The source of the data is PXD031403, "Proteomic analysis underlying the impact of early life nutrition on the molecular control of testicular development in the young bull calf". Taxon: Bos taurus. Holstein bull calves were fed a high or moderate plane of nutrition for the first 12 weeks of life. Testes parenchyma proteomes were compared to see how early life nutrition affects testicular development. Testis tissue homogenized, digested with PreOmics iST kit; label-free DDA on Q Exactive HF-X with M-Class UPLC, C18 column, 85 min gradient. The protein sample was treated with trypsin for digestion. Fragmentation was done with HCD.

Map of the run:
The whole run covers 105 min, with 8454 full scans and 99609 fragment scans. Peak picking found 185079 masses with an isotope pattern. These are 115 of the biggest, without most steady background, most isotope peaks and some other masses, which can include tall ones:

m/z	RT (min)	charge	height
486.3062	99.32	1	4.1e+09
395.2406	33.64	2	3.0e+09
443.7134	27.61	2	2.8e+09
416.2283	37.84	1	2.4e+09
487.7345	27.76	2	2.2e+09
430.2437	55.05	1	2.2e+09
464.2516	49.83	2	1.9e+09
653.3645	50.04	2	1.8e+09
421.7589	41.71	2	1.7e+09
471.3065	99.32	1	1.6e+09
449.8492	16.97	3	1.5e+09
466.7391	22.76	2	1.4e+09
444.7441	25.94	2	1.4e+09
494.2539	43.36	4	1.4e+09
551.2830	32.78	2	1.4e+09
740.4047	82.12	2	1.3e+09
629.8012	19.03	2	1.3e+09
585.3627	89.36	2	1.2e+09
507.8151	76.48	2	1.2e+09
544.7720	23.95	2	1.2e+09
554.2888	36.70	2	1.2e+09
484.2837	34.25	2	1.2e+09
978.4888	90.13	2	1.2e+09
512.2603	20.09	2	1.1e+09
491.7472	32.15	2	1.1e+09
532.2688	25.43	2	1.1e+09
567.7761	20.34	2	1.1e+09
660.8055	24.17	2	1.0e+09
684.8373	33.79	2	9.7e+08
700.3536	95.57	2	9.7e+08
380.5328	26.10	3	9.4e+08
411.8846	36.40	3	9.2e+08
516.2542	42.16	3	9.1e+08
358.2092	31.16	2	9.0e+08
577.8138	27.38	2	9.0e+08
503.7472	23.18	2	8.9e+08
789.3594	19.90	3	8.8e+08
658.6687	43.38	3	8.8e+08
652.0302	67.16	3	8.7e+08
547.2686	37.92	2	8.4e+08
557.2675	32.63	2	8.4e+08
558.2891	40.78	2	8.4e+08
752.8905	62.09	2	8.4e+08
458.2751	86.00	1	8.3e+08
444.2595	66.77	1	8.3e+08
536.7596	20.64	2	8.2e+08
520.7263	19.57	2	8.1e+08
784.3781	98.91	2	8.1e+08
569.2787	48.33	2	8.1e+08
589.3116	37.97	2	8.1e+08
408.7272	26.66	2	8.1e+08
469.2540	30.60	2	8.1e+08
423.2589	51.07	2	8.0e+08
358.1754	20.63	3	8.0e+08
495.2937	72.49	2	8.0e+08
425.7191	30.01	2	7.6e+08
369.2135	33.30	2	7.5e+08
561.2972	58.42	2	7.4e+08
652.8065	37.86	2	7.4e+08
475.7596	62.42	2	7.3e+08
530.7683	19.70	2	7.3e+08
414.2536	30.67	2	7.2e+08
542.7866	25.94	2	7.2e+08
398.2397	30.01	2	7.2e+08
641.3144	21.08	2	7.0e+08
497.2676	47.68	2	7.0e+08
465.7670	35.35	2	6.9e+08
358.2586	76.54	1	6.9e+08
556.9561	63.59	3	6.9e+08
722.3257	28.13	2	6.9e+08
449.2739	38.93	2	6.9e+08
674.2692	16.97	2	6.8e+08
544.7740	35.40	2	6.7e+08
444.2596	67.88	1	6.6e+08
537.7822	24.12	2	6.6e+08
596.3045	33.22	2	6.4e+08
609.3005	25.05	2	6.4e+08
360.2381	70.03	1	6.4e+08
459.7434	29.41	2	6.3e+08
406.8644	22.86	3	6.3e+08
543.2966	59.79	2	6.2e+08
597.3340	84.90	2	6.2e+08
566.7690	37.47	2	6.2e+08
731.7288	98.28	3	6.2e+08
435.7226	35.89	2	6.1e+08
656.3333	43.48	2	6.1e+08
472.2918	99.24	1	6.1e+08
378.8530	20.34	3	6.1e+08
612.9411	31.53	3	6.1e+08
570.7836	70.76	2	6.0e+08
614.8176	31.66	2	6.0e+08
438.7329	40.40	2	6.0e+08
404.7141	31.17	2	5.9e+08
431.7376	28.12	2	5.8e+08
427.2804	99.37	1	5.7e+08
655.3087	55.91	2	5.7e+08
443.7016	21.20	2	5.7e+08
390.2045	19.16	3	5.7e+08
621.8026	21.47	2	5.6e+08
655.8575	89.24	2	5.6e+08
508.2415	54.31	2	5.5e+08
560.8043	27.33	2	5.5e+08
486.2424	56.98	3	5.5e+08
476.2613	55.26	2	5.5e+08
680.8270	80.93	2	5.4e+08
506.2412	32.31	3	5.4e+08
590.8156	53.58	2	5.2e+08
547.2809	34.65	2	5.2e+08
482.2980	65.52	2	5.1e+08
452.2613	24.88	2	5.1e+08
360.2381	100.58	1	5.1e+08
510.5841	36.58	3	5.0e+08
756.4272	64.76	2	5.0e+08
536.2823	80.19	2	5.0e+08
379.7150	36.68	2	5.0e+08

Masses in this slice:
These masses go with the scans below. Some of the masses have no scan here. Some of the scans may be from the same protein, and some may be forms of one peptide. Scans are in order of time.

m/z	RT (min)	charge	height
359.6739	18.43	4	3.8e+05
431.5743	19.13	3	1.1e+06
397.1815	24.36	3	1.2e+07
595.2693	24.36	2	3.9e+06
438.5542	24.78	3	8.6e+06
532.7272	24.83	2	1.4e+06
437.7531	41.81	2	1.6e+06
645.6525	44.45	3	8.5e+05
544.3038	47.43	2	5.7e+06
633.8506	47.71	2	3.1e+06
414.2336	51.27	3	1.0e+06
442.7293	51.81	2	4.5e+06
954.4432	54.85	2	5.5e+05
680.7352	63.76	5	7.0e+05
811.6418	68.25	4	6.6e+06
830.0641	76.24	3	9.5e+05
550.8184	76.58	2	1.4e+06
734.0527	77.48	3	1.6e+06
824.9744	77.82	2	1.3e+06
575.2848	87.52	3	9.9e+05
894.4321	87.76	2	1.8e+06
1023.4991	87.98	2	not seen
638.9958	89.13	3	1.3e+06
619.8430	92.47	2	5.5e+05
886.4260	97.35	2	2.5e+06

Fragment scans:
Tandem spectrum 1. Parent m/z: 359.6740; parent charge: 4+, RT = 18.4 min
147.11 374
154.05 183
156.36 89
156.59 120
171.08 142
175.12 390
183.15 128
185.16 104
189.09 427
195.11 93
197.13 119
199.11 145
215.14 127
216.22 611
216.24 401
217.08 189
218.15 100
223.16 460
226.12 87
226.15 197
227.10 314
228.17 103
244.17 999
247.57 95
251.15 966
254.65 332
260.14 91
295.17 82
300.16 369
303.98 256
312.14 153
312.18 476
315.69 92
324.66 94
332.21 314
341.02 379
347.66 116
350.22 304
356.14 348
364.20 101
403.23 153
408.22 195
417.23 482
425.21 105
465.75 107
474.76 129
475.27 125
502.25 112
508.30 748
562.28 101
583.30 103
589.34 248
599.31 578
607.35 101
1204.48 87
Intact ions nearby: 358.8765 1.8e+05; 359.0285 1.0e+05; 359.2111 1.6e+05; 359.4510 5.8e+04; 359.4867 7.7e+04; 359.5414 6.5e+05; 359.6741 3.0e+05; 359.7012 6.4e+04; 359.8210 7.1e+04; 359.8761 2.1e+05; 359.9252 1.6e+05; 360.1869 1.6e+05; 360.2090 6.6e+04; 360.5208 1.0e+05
Annotation: y1 (175.12), y2 (312.18), y2++ (156.59), y4 (508.30), y4++ (254.65), b2 (217.08), b6-NH3++ (356.14), a2 (189.09)
ID: SELNHM(ox)AEPVHR
Match confidence: 0.60
Alternative assignments: something unlisted (0.40)

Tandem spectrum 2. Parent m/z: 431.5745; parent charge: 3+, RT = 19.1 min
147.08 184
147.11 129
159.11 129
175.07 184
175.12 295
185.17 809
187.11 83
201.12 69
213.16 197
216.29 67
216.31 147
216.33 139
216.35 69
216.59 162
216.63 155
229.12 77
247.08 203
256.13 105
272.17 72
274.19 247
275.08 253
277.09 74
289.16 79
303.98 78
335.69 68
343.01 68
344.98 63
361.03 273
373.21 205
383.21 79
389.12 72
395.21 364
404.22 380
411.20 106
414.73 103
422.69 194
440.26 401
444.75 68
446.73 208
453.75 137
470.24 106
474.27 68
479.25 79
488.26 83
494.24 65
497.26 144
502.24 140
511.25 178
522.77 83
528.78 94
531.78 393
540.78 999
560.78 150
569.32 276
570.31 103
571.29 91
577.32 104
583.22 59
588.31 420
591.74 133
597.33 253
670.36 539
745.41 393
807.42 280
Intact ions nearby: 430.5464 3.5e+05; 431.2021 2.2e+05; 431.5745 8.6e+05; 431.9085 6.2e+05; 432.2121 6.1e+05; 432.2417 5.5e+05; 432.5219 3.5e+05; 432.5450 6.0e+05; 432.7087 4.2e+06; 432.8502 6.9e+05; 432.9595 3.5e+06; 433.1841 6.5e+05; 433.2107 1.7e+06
Annotation: y1 (175.12), y2 (274.19), y5 (569.32), y6 (670.36), y6++ (335.69), y7 (807.42), y7++ (404.22), y8++ (453.75), y9++ (497.26), y10++ (540.78), y11++ (597.33), b2 (213.16), y7-H2O++ (395.21), y8-H2O++ (444.75), y9-H2O++ (488.26), y10-H2O++ (531.78), a2 (185.17), int. SS-CO (147.08), int. SV-CO (159.11), int. SS (175.07), int. SV (187.11), int. LS (201.12), int. SSVH (411.20)
ID: VLSSVHTHSAVR
Match confidence: 0.99

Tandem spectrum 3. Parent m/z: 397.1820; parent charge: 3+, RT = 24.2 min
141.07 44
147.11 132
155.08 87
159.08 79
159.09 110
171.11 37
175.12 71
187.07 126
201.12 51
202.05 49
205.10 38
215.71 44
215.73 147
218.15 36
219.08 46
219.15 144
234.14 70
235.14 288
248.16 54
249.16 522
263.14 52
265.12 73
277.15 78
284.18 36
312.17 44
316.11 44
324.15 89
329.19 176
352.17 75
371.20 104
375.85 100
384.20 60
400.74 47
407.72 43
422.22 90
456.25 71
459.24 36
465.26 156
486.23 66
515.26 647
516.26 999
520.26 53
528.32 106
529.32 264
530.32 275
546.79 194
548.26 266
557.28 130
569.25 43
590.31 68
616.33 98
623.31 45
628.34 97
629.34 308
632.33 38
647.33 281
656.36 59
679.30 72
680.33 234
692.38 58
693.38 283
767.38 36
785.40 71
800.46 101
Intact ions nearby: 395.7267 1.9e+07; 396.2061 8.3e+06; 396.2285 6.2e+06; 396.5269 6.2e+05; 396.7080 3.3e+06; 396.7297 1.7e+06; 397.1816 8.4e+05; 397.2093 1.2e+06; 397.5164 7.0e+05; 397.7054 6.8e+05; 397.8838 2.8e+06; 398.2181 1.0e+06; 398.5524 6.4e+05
Annotation: y1 (147.11), y2 (234.14), y3 (371.20), y4 (557.28), y5 (656.36), y6 (785.40), y8++ (486.23), b2 (219.08), y6-H2O (767.38), y6-H2O++ (384.20), b2-CH4SO (155.08), precursor-CH4SO+++ (375.85), Imm-W (159.09)
ID: AM(ox)GEEVWHSK
Match confidence: 0.90

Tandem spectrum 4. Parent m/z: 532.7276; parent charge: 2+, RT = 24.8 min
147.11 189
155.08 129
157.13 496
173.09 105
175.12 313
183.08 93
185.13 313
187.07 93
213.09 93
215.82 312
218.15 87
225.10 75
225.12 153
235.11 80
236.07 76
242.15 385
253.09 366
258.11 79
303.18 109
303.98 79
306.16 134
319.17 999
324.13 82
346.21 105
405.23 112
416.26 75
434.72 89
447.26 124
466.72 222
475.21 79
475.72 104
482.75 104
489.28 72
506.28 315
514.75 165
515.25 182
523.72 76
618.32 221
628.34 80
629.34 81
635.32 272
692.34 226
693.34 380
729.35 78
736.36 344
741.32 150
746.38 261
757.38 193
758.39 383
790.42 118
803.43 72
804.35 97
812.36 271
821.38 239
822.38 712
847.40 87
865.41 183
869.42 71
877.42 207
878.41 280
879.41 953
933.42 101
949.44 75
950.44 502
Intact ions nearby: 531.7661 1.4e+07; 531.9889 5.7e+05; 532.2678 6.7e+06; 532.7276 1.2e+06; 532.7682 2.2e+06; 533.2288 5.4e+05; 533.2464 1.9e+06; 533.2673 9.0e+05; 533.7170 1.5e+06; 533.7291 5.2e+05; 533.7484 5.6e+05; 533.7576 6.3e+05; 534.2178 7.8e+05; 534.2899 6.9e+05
Annotation: y1 (147.11), y6 (741.32), y7 (812.36), y8++ (475.21), b2 (253.09), b3 (324.13), a2 (225.10), precursor-H2O++ (523.72)
ID: DHAFNMSDK
Match confidence: 0.90
Looks chimeric with: LQEEM(ox)LQR, charge 2, m/z 531.77; its peaks: y1 (175.12), b2 (242.15), y2 (303.18), y3 (416.26), y5 (692.34), y6 (821.38), y7 (949.44)

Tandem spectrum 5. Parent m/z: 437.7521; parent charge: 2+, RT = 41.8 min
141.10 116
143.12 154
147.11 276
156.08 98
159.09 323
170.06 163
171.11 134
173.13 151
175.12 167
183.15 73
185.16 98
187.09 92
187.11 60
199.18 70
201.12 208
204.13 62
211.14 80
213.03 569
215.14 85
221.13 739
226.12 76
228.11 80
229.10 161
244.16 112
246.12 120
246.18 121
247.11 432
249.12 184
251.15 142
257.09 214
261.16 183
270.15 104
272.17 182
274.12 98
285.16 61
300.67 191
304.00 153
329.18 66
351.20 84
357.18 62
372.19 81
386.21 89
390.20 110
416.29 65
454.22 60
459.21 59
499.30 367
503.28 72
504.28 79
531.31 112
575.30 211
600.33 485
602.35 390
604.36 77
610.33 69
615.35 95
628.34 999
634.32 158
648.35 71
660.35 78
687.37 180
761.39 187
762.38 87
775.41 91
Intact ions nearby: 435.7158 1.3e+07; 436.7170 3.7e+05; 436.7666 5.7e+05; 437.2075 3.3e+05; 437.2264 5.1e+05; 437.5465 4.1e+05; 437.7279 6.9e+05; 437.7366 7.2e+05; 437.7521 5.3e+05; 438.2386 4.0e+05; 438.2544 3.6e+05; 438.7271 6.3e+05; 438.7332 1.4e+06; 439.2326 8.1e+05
Annotation: no ion series assigned
ID: no peptide assigned

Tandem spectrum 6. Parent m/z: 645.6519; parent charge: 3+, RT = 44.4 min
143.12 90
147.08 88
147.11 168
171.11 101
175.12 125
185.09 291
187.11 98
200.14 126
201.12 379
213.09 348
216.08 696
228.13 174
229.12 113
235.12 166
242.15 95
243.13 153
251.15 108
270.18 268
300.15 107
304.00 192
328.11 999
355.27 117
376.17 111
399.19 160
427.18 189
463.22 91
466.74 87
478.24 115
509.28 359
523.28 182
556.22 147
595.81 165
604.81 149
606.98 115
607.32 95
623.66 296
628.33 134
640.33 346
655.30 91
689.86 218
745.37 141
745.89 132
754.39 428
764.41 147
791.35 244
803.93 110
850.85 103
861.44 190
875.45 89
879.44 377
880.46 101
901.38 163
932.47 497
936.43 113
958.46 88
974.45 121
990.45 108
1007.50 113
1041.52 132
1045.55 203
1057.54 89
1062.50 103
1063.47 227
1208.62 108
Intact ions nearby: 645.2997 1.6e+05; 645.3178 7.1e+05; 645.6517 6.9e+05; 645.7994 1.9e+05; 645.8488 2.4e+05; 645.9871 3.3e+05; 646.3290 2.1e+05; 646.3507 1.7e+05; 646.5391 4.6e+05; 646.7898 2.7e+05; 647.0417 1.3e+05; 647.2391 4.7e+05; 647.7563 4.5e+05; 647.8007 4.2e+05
Annotation: no ion series assigned
ID: none found

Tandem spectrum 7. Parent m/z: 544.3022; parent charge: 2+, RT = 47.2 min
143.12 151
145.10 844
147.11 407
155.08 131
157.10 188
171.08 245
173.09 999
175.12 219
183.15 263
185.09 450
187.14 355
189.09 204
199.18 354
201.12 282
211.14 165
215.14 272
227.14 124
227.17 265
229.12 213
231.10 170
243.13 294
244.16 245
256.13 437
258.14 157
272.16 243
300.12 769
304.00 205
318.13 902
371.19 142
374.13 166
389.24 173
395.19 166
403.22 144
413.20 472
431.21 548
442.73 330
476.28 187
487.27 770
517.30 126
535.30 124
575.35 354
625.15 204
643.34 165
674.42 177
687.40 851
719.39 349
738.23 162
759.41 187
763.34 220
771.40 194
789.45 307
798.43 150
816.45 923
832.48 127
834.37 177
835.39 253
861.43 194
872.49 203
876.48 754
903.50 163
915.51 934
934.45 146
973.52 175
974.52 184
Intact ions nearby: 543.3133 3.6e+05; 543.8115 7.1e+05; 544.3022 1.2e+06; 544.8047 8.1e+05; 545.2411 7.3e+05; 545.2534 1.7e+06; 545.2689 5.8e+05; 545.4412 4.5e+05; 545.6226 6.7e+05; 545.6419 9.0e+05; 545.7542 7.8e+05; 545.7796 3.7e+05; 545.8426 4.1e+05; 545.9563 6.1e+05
Annotation: y1 (147.11), y3 (389.24), y4 (517.30), y6 (687.40), y7 (816.45), y8 (915.51), b2 (173.09), b3 (272.16), y2-H2O (258.14), y7-H2O (798.43), b2-H2O (155.08), a2 (145.10), a3 (244.16), precursor-H2O++ (535.30), int. QLE (371.19)
ID: TAVEGLQLEK
Match confidence: 0.99
Looks chimeric with: LPSDVVTTVR, charge 2, m/z 543.81; its peaks: y1 (175.12), b2 (211.14), b4 (413.20), y4 (476.28), y5 (575.35), y6 (674.42), y7 (789.45), y8 (876.48)

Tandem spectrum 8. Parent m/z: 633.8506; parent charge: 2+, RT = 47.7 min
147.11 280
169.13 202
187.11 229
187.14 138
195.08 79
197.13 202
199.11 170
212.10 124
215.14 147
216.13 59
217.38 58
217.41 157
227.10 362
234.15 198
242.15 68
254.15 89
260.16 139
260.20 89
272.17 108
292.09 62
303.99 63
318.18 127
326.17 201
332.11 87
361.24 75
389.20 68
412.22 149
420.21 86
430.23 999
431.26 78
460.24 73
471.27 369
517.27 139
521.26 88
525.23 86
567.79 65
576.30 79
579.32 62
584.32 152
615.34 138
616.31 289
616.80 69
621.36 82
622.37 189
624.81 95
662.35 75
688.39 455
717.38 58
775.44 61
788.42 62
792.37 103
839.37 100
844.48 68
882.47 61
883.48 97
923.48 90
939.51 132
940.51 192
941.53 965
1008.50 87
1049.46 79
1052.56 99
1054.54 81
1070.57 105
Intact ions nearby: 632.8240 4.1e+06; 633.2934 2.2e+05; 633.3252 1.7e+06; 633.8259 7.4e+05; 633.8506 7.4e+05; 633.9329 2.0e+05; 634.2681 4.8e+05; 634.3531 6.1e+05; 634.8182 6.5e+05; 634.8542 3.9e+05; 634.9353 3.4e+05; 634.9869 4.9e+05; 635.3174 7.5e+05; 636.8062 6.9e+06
Annotation: y1 (147.11), y2 (260.20), y3 (361.24), y6 (688.39), y8 (844.48), y9 (941.53), y9++ (471.27), y10 (1070.57), y11++ (584.32), b2 (197.13), b3 (326.17), b6 (579.32), y10-H2O (1052.56), a2 (169.13), int. PGV (254.15)
ID: VPEPGVPTETIK
Match confidence: 0.99

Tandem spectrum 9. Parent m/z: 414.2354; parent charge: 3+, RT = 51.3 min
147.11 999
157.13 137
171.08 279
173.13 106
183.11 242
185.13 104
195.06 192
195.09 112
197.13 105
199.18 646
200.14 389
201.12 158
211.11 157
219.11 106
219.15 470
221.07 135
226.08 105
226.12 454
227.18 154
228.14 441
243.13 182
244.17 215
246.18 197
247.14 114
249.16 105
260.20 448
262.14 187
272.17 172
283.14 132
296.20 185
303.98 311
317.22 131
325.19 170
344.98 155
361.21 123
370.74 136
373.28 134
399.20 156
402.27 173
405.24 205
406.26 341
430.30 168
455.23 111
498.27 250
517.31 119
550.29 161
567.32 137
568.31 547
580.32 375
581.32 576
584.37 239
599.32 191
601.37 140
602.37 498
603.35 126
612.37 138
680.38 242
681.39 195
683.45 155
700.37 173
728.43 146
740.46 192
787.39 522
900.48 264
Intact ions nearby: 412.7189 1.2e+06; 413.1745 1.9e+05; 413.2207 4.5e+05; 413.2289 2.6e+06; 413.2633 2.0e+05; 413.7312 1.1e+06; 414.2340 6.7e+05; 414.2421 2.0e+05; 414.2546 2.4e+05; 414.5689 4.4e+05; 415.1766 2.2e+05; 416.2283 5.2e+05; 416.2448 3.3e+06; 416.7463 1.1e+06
Annotation: y1 (147.11), y2 (262.14), y3 (399.20), y5 (599.32), y6 (700.37), y7 (787.39), y8 (900.48), b2 (228.14), b2-NH3 (211.11), a2 (200.14)
ID: LNIISTSLHDK
Match confidence: 0.99

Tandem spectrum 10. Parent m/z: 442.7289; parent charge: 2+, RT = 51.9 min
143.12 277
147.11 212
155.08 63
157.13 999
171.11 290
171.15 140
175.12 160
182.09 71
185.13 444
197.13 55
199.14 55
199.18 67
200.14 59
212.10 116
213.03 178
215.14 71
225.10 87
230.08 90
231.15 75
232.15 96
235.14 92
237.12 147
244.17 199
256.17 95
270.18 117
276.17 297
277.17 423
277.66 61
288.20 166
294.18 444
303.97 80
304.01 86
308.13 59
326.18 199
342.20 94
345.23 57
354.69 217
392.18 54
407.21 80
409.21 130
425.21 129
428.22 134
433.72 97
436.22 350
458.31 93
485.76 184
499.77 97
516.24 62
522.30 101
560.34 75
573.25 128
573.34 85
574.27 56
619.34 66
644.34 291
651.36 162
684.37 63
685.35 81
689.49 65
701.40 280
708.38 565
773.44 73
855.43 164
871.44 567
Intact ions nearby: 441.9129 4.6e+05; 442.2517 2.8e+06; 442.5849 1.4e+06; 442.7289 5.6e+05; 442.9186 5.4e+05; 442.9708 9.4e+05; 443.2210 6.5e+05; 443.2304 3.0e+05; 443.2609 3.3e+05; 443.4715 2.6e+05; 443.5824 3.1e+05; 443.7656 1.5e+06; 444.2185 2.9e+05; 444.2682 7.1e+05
Annotation: y1 (147.11), y2 (294.18), y3 (409.21), y4 (522.30), y5 (685.35), y2-H2O (276.17), y3-NH3 (392.18), b2-H2O (182.09), precursor-H2O++ (433.72)
ID: QAYLDFK
Match confidence: 0.90

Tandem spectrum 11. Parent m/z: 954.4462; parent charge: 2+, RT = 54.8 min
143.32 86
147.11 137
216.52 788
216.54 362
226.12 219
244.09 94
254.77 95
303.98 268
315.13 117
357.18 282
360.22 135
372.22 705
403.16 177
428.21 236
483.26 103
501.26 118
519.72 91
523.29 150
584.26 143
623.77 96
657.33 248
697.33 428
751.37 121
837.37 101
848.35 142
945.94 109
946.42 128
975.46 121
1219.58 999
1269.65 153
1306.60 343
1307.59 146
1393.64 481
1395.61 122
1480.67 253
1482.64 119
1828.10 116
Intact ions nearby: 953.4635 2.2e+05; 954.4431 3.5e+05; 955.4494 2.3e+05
Annotation: y1 (147.11), y3 (372.22), y4 (501.26), y8 (975.46), y10 (1219.58), y11 (1306.60), y12 (1393.64), y12++ (697.33), y13 (1480.67), b3 (357.18), b4 (428.21), y4-H2O (483.26), b6-H2O (584.26), precursor-NH3++ (945.94), int. PQ (226.12), int. DQ (244.09), int. DQA (315.13)
ID: LDQASSSPFSC(cam)NLEPQK
Match confidence: 0.99

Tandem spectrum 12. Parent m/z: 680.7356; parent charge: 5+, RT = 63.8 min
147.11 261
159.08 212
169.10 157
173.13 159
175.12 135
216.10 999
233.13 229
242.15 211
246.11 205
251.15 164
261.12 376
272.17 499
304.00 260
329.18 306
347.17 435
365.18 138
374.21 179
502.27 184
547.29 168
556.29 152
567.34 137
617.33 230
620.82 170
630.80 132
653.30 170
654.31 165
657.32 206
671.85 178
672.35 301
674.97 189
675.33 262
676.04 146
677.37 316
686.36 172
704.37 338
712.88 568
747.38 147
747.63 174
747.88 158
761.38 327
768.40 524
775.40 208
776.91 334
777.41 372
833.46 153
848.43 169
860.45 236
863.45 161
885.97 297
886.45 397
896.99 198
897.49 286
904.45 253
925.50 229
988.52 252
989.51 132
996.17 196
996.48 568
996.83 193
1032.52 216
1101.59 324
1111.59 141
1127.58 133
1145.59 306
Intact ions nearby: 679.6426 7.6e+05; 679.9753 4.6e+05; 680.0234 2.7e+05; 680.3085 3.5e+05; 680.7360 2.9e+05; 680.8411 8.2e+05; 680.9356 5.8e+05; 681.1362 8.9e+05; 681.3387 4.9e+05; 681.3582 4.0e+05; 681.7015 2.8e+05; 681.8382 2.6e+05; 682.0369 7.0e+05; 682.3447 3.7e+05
Annotation: y1 (175.12), y9 (1111.59), y9++ (556.29), y10++ (620.82), y11++ (677.37), y12++ (712.88), y13++ (776.91), y14++ (833.46), y16++ (925.50), y16+++ (617.33), y27+++ (996.17), b2 (159.08), b3 (246.11), y9-H2O++ (547.29), y12-NH3++ (704.37), y13-NH3++ (768.40), int. SLQ (329.18), y13++ isotope (777.41)
ID: TGSPAPSADHVQEASDPSLQALESHQDDILKR
Match confidence: 0.90

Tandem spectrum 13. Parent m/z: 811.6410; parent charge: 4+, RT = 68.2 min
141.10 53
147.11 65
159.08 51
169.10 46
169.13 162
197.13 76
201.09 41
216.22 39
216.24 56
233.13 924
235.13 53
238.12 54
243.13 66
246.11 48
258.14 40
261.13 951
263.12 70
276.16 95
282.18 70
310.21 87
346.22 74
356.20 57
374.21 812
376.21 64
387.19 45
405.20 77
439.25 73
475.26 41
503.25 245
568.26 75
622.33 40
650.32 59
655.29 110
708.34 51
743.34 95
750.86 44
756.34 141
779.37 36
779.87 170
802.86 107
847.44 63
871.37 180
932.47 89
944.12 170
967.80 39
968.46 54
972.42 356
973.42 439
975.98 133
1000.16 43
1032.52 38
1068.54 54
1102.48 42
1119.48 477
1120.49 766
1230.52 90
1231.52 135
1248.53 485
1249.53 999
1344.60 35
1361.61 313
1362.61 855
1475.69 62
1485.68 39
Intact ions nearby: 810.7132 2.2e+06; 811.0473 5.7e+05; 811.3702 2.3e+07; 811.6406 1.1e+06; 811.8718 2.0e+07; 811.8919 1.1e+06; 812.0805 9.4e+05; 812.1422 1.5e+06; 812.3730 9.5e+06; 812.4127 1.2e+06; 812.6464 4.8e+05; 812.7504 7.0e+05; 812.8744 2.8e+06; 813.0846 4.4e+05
Against scan 12, the neutral mass is about 156.11 Da lighter. Shared peaks include that scan's b2 and b3. Moved by the same mass, divided by the ion's charge: scan 12's y16++ to 847.44 (y15++ here), y27+++ to 944.12 (y26+++ here).
Annotation: y1 (147.11), y15++ (847.44), y26+++ (944.12), y27+++ (967.80), y28+++ (1000.16), b2 (159.08), b3 (246.11)
ID: TGSPAPSADHVQEASDPSLQALESHQDDILK
Match confidence: 0.60
Alternative assignments: something unlisted (0.40)
Looks chimeric with: M(ox)LLEFTDTSYEEK, charge 2, m/z 811.37; its peaks: b2 (261.13), y2 (276.16), b3 (374.21), y3 (405.20), b4 (503.25), y4 (568.26), b5 (650.32), y5 (655.29), y6 (756.34), y7 (871.37), y8 (972.42), y9 (1119.48), y10 (1248.53), y11 (1361.61)

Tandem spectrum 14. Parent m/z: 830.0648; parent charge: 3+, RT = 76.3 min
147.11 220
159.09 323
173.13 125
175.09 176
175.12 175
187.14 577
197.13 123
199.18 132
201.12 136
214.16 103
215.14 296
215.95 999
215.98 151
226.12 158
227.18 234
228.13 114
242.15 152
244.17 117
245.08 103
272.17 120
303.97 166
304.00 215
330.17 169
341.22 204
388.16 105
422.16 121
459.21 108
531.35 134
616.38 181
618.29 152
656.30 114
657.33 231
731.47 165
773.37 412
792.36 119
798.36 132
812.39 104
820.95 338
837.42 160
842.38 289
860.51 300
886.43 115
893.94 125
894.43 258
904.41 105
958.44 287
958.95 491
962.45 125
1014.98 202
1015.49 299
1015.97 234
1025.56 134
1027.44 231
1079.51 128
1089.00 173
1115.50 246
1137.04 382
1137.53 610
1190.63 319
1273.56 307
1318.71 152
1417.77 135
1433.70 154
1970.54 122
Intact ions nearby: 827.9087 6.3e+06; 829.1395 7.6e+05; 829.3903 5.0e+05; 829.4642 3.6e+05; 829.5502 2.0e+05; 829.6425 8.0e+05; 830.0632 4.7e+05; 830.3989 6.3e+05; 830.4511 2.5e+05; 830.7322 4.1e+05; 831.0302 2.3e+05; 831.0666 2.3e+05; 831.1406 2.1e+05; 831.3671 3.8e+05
Annotation: y1 (175.12), y2 (272.17), y7 (886.43), y15++ (893.94), y16++ (958.44), y17++ (1014.98), y18++ (1079.51), b2 (215.14), b3 (330.17), b4 (459.21), b2-H2O (197.13), a2 (187.14), y17++ isotope (1015.49)
ID: TLDELEELGREGC(cam)VENEELPR picked at isotope +1
Match confidence: 0.90

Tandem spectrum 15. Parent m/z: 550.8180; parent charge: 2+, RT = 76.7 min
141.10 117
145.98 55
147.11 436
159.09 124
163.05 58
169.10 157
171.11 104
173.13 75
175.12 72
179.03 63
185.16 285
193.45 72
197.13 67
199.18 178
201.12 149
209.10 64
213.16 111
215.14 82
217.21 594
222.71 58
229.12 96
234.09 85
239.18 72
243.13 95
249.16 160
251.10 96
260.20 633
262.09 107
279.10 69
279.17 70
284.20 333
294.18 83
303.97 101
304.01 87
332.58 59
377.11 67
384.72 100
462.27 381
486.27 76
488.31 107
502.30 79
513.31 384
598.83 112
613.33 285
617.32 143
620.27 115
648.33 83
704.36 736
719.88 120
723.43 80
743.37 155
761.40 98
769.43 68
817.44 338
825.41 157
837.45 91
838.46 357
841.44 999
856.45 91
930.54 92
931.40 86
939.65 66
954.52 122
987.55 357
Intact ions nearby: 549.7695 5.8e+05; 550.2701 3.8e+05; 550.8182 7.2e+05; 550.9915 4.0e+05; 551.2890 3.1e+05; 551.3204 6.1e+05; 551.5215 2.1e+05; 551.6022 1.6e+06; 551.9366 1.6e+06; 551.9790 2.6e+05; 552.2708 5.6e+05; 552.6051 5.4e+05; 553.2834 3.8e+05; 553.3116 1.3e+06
Annotation: y1 (175.12), y4 (502.30), y5 (617.32), y6 (704.36), y7 (817.44), y9 (987.55), b2 (171.11), b3 (284.20)
ID: IGLISDDVLR
Match confidence: 0.95

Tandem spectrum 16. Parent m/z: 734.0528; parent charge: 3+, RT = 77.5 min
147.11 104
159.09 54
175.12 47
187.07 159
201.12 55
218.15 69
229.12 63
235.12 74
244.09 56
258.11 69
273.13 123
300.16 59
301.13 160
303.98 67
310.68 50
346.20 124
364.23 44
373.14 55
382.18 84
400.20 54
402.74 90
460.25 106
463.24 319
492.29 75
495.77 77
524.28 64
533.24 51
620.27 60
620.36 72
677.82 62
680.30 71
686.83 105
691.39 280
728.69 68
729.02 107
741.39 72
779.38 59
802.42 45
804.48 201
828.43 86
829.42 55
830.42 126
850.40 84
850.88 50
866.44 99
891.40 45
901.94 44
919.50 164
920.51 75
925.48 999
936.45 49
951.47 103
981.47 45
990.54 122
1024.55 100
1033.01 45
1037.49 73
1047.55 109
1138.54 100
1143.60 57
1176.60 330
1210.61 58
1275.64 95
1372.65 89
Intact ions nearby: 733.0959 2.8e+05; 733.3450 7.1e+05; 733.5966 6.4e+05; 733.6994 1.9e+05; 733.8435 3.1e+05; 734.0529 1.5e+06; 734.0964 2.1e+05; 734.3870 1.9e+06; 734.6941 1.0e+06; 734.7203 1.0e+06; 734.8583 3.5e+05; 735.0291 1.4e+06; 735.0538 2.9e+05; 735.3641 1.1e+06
Annotation: y1 (147.11), y6 (741.39), y7 (828.43), y8 (925.48), y8++ (463.24), y9 (1024.55), y11 (1210.61), b3 (364.23), b4 (492.29), b5 (620.36), b5++ (310.68), b6 (691.39), b6++ (346.20), b7 (804.48), b7++ (402.74), b8 (919.50), b8++ (460.25), b9 (990.54), b9++ (495.77), b10 (1047.55), b10++ (524.28), b11 (1176.60), int. DA (187.07), int. ID-CO (201.12), int. ID (229.12), int. DAG (244.09), int. AGE (258.11), int. AID (300.16), int. DAGE (373.14), int. PSYNA (533.24), int. PSYNAF (680.30)
ID: HIIQQAIDAGEVPSYNAFVK
Match confidence: 0.99
Looks chimeric with: HYVYGPIPHTFEEEWVAK, charge 3, m/z 734.69; its peaks: y2 (218.15), b2 (301.13), b3 (400.20), b7 (830.42), y8 (1037.49), y9 (1138.54), y11 (1372.65)

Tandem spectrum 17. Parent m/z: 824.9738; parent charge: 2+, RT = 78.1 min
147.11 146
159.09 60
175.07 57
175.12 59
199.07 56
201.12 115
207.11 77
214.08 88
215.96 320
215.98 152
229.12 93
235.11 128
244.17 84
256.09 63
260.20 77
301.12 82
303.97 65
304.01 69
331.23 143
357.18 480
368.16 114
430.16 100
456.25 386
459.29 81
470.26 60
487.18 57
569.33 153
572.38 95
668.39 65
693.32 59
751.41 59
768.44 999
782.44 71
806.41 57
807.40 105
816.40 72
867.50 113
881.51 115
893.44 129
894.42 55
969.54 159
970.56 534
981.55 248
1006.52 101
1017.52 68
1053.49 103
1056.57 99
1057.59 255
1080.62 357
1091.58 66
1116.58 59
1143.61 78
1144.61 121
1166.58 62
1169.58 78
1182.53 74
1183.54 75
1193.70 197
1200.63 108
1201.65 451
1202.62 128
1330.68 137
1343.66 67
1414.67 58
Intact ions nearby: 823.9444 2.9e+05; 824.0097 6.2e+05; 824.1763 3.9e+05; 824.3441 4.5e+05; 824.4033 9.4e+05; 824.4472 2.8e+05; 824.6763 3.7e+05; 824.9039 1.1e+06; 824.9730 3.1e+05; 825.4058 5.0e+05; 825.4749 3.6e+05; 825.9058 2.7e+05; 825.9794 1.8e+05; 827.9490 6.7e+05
Annotation: y1 (175.12), y7 (768.44), y8 (867.50), y9 (981.55), y10 (1080.62), y11 (1193.70), b2 (229.12), b3 (357.18), b4 (456.25), b5 (569.33), b6 (668.39), b7 (782.44), b8 (881.51), y7-NH3 (751.41), b10-H2O (1057.59), a2 (201.12)
ID: DIQVIVNVPPTVQAR
Match confidence: 0.99

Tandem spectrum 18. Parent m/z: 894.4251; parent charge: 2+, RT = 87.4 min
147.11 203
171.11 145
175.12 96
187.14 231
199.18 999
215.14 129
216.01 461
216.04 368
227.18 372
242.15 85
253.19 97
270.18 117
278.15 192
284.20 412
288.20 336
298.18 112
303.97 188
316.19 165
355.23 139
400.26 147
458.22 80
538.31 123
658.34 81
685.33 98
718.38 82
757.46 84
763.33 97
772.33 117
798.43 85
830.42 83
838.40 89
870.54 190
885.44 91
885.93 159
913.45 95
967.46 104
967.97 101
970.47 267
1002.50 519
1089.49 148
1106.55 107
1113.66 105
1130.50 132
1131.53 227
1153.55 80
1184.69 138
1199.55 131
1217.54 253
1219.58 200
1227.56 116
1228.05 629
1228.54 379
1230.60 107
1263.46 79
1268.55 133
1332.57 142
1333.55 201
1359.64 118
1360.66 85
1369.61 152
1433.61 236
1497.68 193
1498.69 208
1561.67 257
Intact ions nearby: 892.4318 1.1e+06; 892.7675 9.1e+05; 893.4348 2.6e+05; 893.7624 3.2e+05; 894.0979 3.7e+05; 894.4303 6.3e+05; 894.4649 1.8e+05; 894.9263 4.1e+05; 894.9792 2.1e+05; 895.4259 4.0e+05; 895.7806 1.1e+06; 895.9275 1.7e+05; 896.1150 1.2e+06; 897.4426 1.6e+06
Annotation: y1 (147.11), y2 (278.15), y4 (538.31), y6 (798.43), y7 (913.45), y8 (970.47), y9 (1130.50), y10 (1217.54), y11 (1332.57), y12 (1433.61), y14 (1561.67), b2 (227.18), b3 (284.20), b4 (355.23), b7 (658.34), y12-CH4SO (1369.61), y14-CH4SO (1497.68), y14-H2O++ (772.33), a2 (199.18), int. IGA (242.15), y14-CH4SO isotope (1498.69)
ID: IIGATDSC(cam)GDLM(ox)FLMK
Match confidence: 0.99

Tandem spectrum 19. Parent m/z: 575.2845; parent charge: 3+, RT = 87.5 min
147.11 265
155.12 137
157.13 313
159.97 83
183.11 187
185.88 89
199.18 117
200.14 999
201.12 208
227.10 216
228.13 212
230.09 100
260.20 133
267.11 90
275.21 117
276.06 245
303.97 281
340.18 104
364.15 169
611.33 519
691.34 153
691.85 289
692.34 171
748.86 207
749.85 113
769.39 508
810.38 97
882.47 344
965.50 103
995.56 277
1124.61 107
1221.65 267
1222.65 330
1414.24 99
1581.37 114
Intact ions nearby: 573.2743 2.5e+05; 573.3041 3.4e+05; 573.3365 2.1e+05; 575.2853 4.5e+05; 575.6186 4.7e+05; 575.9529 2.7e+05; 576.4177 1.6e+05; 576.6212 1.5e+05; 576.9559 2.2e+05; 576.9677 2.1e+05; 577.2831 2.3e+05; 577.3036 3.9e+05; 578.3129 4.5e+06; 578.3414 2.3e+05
Annotation: y1 (147.11), y2 (275.21), y6 (769.39), y7 (882.47), y8 (995.56), y9 (1124.61), y10 (1221.65), y10++ (611.33), y11++ (691.34), y12++ (748.86), b2 (228.13), a2 (200.14), int. IS-H2O (183.11), int. IS (201.12), int. PE (227.10), int. DC(cam) (276.06), int. SEF (364.15), y10 isotope (1222.65)
ID: NLDC(cam)PELISEFMKK
Match confidence: 0.99

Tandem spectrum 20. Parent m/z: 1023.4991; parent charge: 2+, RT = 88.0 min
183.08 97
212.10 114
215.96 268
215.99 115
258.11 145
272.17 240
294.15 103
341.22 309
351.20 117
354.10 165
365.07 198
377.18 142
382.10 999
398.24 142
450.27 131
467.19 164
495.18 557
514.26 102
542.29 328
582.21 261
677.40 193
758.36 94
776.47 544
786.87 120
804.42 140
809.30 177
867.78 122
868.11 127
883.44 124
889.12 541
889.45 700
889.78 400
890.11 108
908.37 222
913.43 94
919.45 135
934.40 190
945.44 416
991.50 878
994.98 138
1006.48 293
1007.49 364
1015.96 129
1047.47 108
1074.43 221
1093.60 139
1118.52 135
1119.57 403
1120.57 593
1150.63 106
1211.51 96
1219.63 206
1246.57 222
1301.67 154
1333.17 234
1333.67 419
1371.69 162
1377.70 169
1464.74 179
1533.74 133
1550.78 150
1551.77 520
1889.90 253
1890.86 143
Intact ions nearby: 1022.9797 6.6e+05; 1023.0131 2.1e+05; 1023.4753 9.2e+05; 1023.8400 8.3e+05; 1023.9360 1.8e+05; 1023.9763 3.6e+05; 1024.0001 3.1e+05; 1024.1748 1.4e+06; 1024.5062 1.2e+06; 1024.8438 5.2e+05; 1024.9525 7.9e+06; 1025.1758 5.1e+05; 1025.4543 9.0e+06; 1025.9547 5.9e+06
Annotation: y2 (294.15), y16 (1889.90), y16++ (945.44), b4 (514.26), b12 (1371.69), y13-NH3++ (758.36), b8-NH3 (913.43), b14-NH3++ (786.87), precursor-CH4SO++ (991.50)
ID: RLEDLSESIVNDFAYM(ox)K
Match confidence: 0.90

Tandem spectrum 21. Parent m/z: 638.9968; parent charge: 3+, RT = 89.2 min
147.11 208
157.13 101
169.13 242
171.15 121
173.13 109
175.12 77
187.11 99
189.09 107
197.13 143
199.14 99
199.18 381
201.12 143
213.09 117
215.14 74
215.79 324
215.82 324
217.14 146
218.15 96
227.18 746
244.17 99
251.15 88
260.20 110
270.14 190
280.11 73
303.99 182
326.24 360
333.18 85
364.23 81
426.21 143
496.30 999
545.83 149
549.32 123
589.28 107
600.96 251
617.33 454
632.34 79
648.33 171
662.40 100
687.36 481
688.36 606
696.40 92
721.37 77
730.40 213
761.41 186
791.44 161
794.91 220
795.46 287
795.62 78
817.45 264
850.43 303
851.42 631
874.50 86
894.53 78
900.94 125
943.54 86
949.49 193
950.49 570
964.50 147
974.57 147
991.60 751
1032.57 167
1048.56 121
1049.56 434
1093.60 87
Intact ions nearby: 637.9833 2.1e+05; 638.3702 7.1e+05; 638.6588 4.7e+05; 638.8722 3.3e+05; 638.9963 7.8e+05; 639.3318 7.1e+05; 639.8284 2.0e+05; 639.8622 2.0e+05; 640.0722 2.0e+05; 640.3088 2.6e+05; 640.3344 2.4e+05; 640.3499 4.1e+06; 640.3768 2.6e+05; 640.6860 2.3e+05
Annotation: y1 (147.11), y2 (218.15), y3 (333.18), y6 (617.33), y7 (730.40), y8 (817.45), y9 (964.50), b2 (251.15), b3 (364.23), b5 (549.32), b6 (662.40), b7 (791.44), y2-NH3 (201.12)
ID: IHLGQLEC(cam)FSLGNLDAK
Match confidence: 0.99
Looks chimeric with: LLVVYPWTQR, charge 2, m/z 637.87; its peaks: y1 (175.12), b2 (227.18), b3 (326.24), y5 (687.36), y6 (850.43), y7 (949.49), y8 (1048.56)

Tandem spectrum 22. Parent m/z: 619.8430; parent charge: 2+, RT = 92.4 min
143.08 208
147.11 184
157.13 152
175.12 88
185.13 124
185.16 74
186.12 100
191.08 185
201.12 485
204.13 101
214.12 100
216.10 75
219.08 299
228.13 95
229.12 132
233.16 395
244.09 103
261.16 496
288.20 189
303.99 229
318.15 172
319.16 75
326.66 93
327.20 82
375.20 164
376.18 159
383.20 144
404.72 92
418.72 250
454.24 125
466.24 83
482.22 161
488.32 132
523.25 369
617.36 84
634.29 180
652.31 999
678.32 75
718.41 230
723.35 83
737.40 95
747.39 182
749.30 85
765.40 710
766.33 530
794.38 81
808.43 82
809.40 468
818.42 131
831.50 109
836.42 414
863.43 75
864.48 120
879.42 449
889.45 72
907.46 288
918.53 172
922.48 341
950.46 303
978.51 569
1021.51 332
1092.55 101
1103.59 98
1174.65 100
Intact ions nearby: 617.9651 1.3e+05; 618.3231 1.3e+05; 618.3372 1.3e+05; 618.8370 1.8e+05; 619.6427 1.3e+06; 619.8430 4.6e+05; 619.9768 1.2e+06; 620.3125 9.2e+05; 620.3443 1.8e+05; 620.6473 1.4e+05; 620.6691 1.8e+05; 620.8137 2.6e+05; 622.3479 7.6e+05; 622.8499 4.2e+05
Annotation: y1 (147.11), y2 (204.13), y3 (319.16), y4 (482.22), y8 (864.48), b2 (261.16), b3 (375.20), y2-H2O (186.12), a2 (233.16), int. LNV (327.20)
ID: FLNVLGIYDGK
Match confidence: 0.99
Looks chimeric with: DIGSALQANASLTELSLR, charge 3, m/z 620.33; its peaks: y1 (175.12), b2 (229.12), y2 (288.20), y4 (488.32), y5 (617.36), y6 (718.41), y8 (918.53), y11 (1174.65)

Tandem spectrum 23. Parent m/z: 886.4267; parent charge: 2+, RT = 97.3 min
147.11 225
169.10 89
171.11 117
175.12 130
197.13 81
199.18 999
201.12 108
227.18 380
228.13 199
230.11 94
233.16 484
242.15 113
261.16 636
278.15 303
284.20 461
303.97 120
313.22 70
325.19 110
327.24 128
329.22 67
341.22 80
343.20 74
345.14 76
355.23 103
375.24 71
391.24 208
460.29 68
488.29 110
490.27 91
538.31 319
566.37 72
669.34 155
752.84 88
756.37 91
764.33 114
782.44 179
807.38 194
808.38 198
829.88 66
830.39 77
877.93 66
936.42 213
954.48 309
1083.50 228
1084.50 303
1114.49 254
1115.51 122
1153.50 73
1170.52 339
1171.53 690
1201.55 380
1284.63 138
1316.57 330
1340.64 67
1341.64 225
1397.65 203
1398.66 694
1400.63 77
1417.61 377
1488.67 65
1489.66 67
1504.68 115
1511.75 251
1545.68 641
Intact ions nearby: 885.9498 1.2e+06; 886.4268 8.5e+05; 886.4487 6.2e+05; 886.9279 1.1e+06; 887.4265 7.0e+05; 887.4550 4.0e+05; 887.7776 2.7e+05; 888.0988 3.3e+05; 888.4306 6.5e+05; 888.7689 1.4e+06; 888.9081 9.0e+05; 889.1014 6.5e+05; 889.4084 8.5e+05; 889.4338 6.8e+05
Against scan 18, the neutral mass is about 16.00 Da lighter. Shared peaks include that scan's b2, b3, b4, y1, y2 and y4. Shifted by that mass: scan 18's y6 to 782.44, y8 to 954.48, y9 to 1114.49, y10 to 1201.55, y11 to 1316.57.
Annotation: y1 (147.11), y2 (278.15), y3 (391.24), y4 (538.31), y5 (669.34), y6 (782.44), y8 (954.48), y9 (1114.49), y10 (1201.55), y11 (1316.57), y12 (1417.61), y13 (1488.67), y14 (1545.68), y15++ (829.88), b2 (227.18), b3 (284.20), b4 (355.23), y14-H2O++ (764.33), a2 (199.18), a4 (327.24), int. IG (171.11), int. GAT (230.11), int. FL-CO (233.16), int. IGA (242.15), int. FL (261.16), int. IGAT (343.20), int. GATD (345.14), y15++ isotope (830.39)
ID: IIGATDSC(cam)GDLMFLMK
Match confidence: 0.99

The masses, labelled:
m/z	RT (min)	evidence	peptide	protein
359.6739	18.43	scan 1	SELNHM(ox)AEPVHR (uncertain)	UTP14A, if the peptide is right
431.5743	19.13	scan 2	VLSSVHTHSAVR	AIMP2
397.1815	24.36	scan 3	AM(ox)GEEVWHSK	NCAM1
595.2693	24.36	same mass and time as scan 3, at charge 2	AM(ox)GEEVWHSK	NCAM1
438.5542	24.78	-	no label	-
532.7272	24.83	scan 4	DHAFNMSDK	MOSPD2
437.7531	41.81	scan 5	no label	-
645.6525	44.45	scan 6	no label	-
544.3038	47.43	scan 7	TAVEGLQLEK	UTP14A
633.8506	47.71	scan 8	VPEPGVPTETIK	CDK6
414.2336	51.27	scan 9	LNIISTSLHDK	ENG
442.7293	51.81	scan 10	QAYLDFK	DNAJC9
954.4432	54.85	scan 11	LDQASSSPFSC(cam)NLEPQK	ENG
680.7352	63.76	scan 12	TGSPAPSADHVQEASDPSLQALESHQDDILKR	AIMP2
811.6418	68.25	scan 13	TGSPAPSADHVQEASDPSLQALESHQDDILK (uncertain)	AIMP2, if the peptide is right
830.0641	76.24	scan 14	TLDELEELGREGC(cam)VENEELPR picked at isotope +1	UTP14A
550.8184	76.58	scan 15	IGLISDDVLR	MAGE domain-containing protein (G3X7Y5)
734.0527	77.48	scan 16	HIIQQAIDAGEVPSYNAFVK	DNAJC9
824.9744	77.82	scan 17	DIQVIVNVPPTVQAR	NCAM1
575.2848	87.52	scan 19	NLDC(cam)PELISEFMKK	CBX5
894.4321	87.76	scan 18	IIGATDSC(cam)GDLM(ox)FLMK	CBX5
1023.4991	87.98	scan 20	RLEDLSESIVNDFAYM(ox)K	TMED10
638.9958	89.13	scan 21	IHLGQLEC(cam)FSLGNLDAK	GMDS
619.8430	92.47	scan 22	FLNVLGIYDGK	MAGE domain-containing protein (G3X7Y5)
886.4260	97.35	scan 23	IIGATDSC(cam)GDLMFLMK	CBX5

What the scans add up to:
- Scans 2 and 12: 2 peptides of Aminoacyl tRNA synthase complex-interacting multifunctional protein 2 (AIMP2, Q0II26). These scans cover residues 34-65 and 148-159 of its 320 residues. Scan 13 may belong here too.
- Scans 3 and 17: 2 peptides of Neural cell adhesion molecule 1 (NCAM1, P31836). These scans cover residues 203-217 and 548-557 of its 853 residues.
- Scans 7 and 14: 2 peptides of U3 small nucleolar RNA-associated protein 14 homolog A (UTP14A, Q3T0Q8). These scans cover residues 508-538 of its 770 residues. Scan 1 may belong here too.
- Scans 9 and 11: 2 peptides of Endoglin (ENG, Q1RMV1). These scans cover residues 169-185 and 564-574 of its 647 residues.
- Scans 10 and 16: 2 peptides of DnaJ homolog subfamily C member 9 (DNAJC9, A0A3Q1NAY5). These scans cover residues 132-138 and 161-180 of its 260 residues.
- Scans 15 and 22: 2 peptides of MAGE domain-containing protein (LOC112445612, G3X7Y5). These scans cover residues 174-183 and 216-226 of its 336 residues.
- Scans 18, 19 and 23: 2 peptides of Chromobox 5 (CBX5, A0ABI0NN18). These scans cover residues 56-69 and 126-141 of its 191 residues.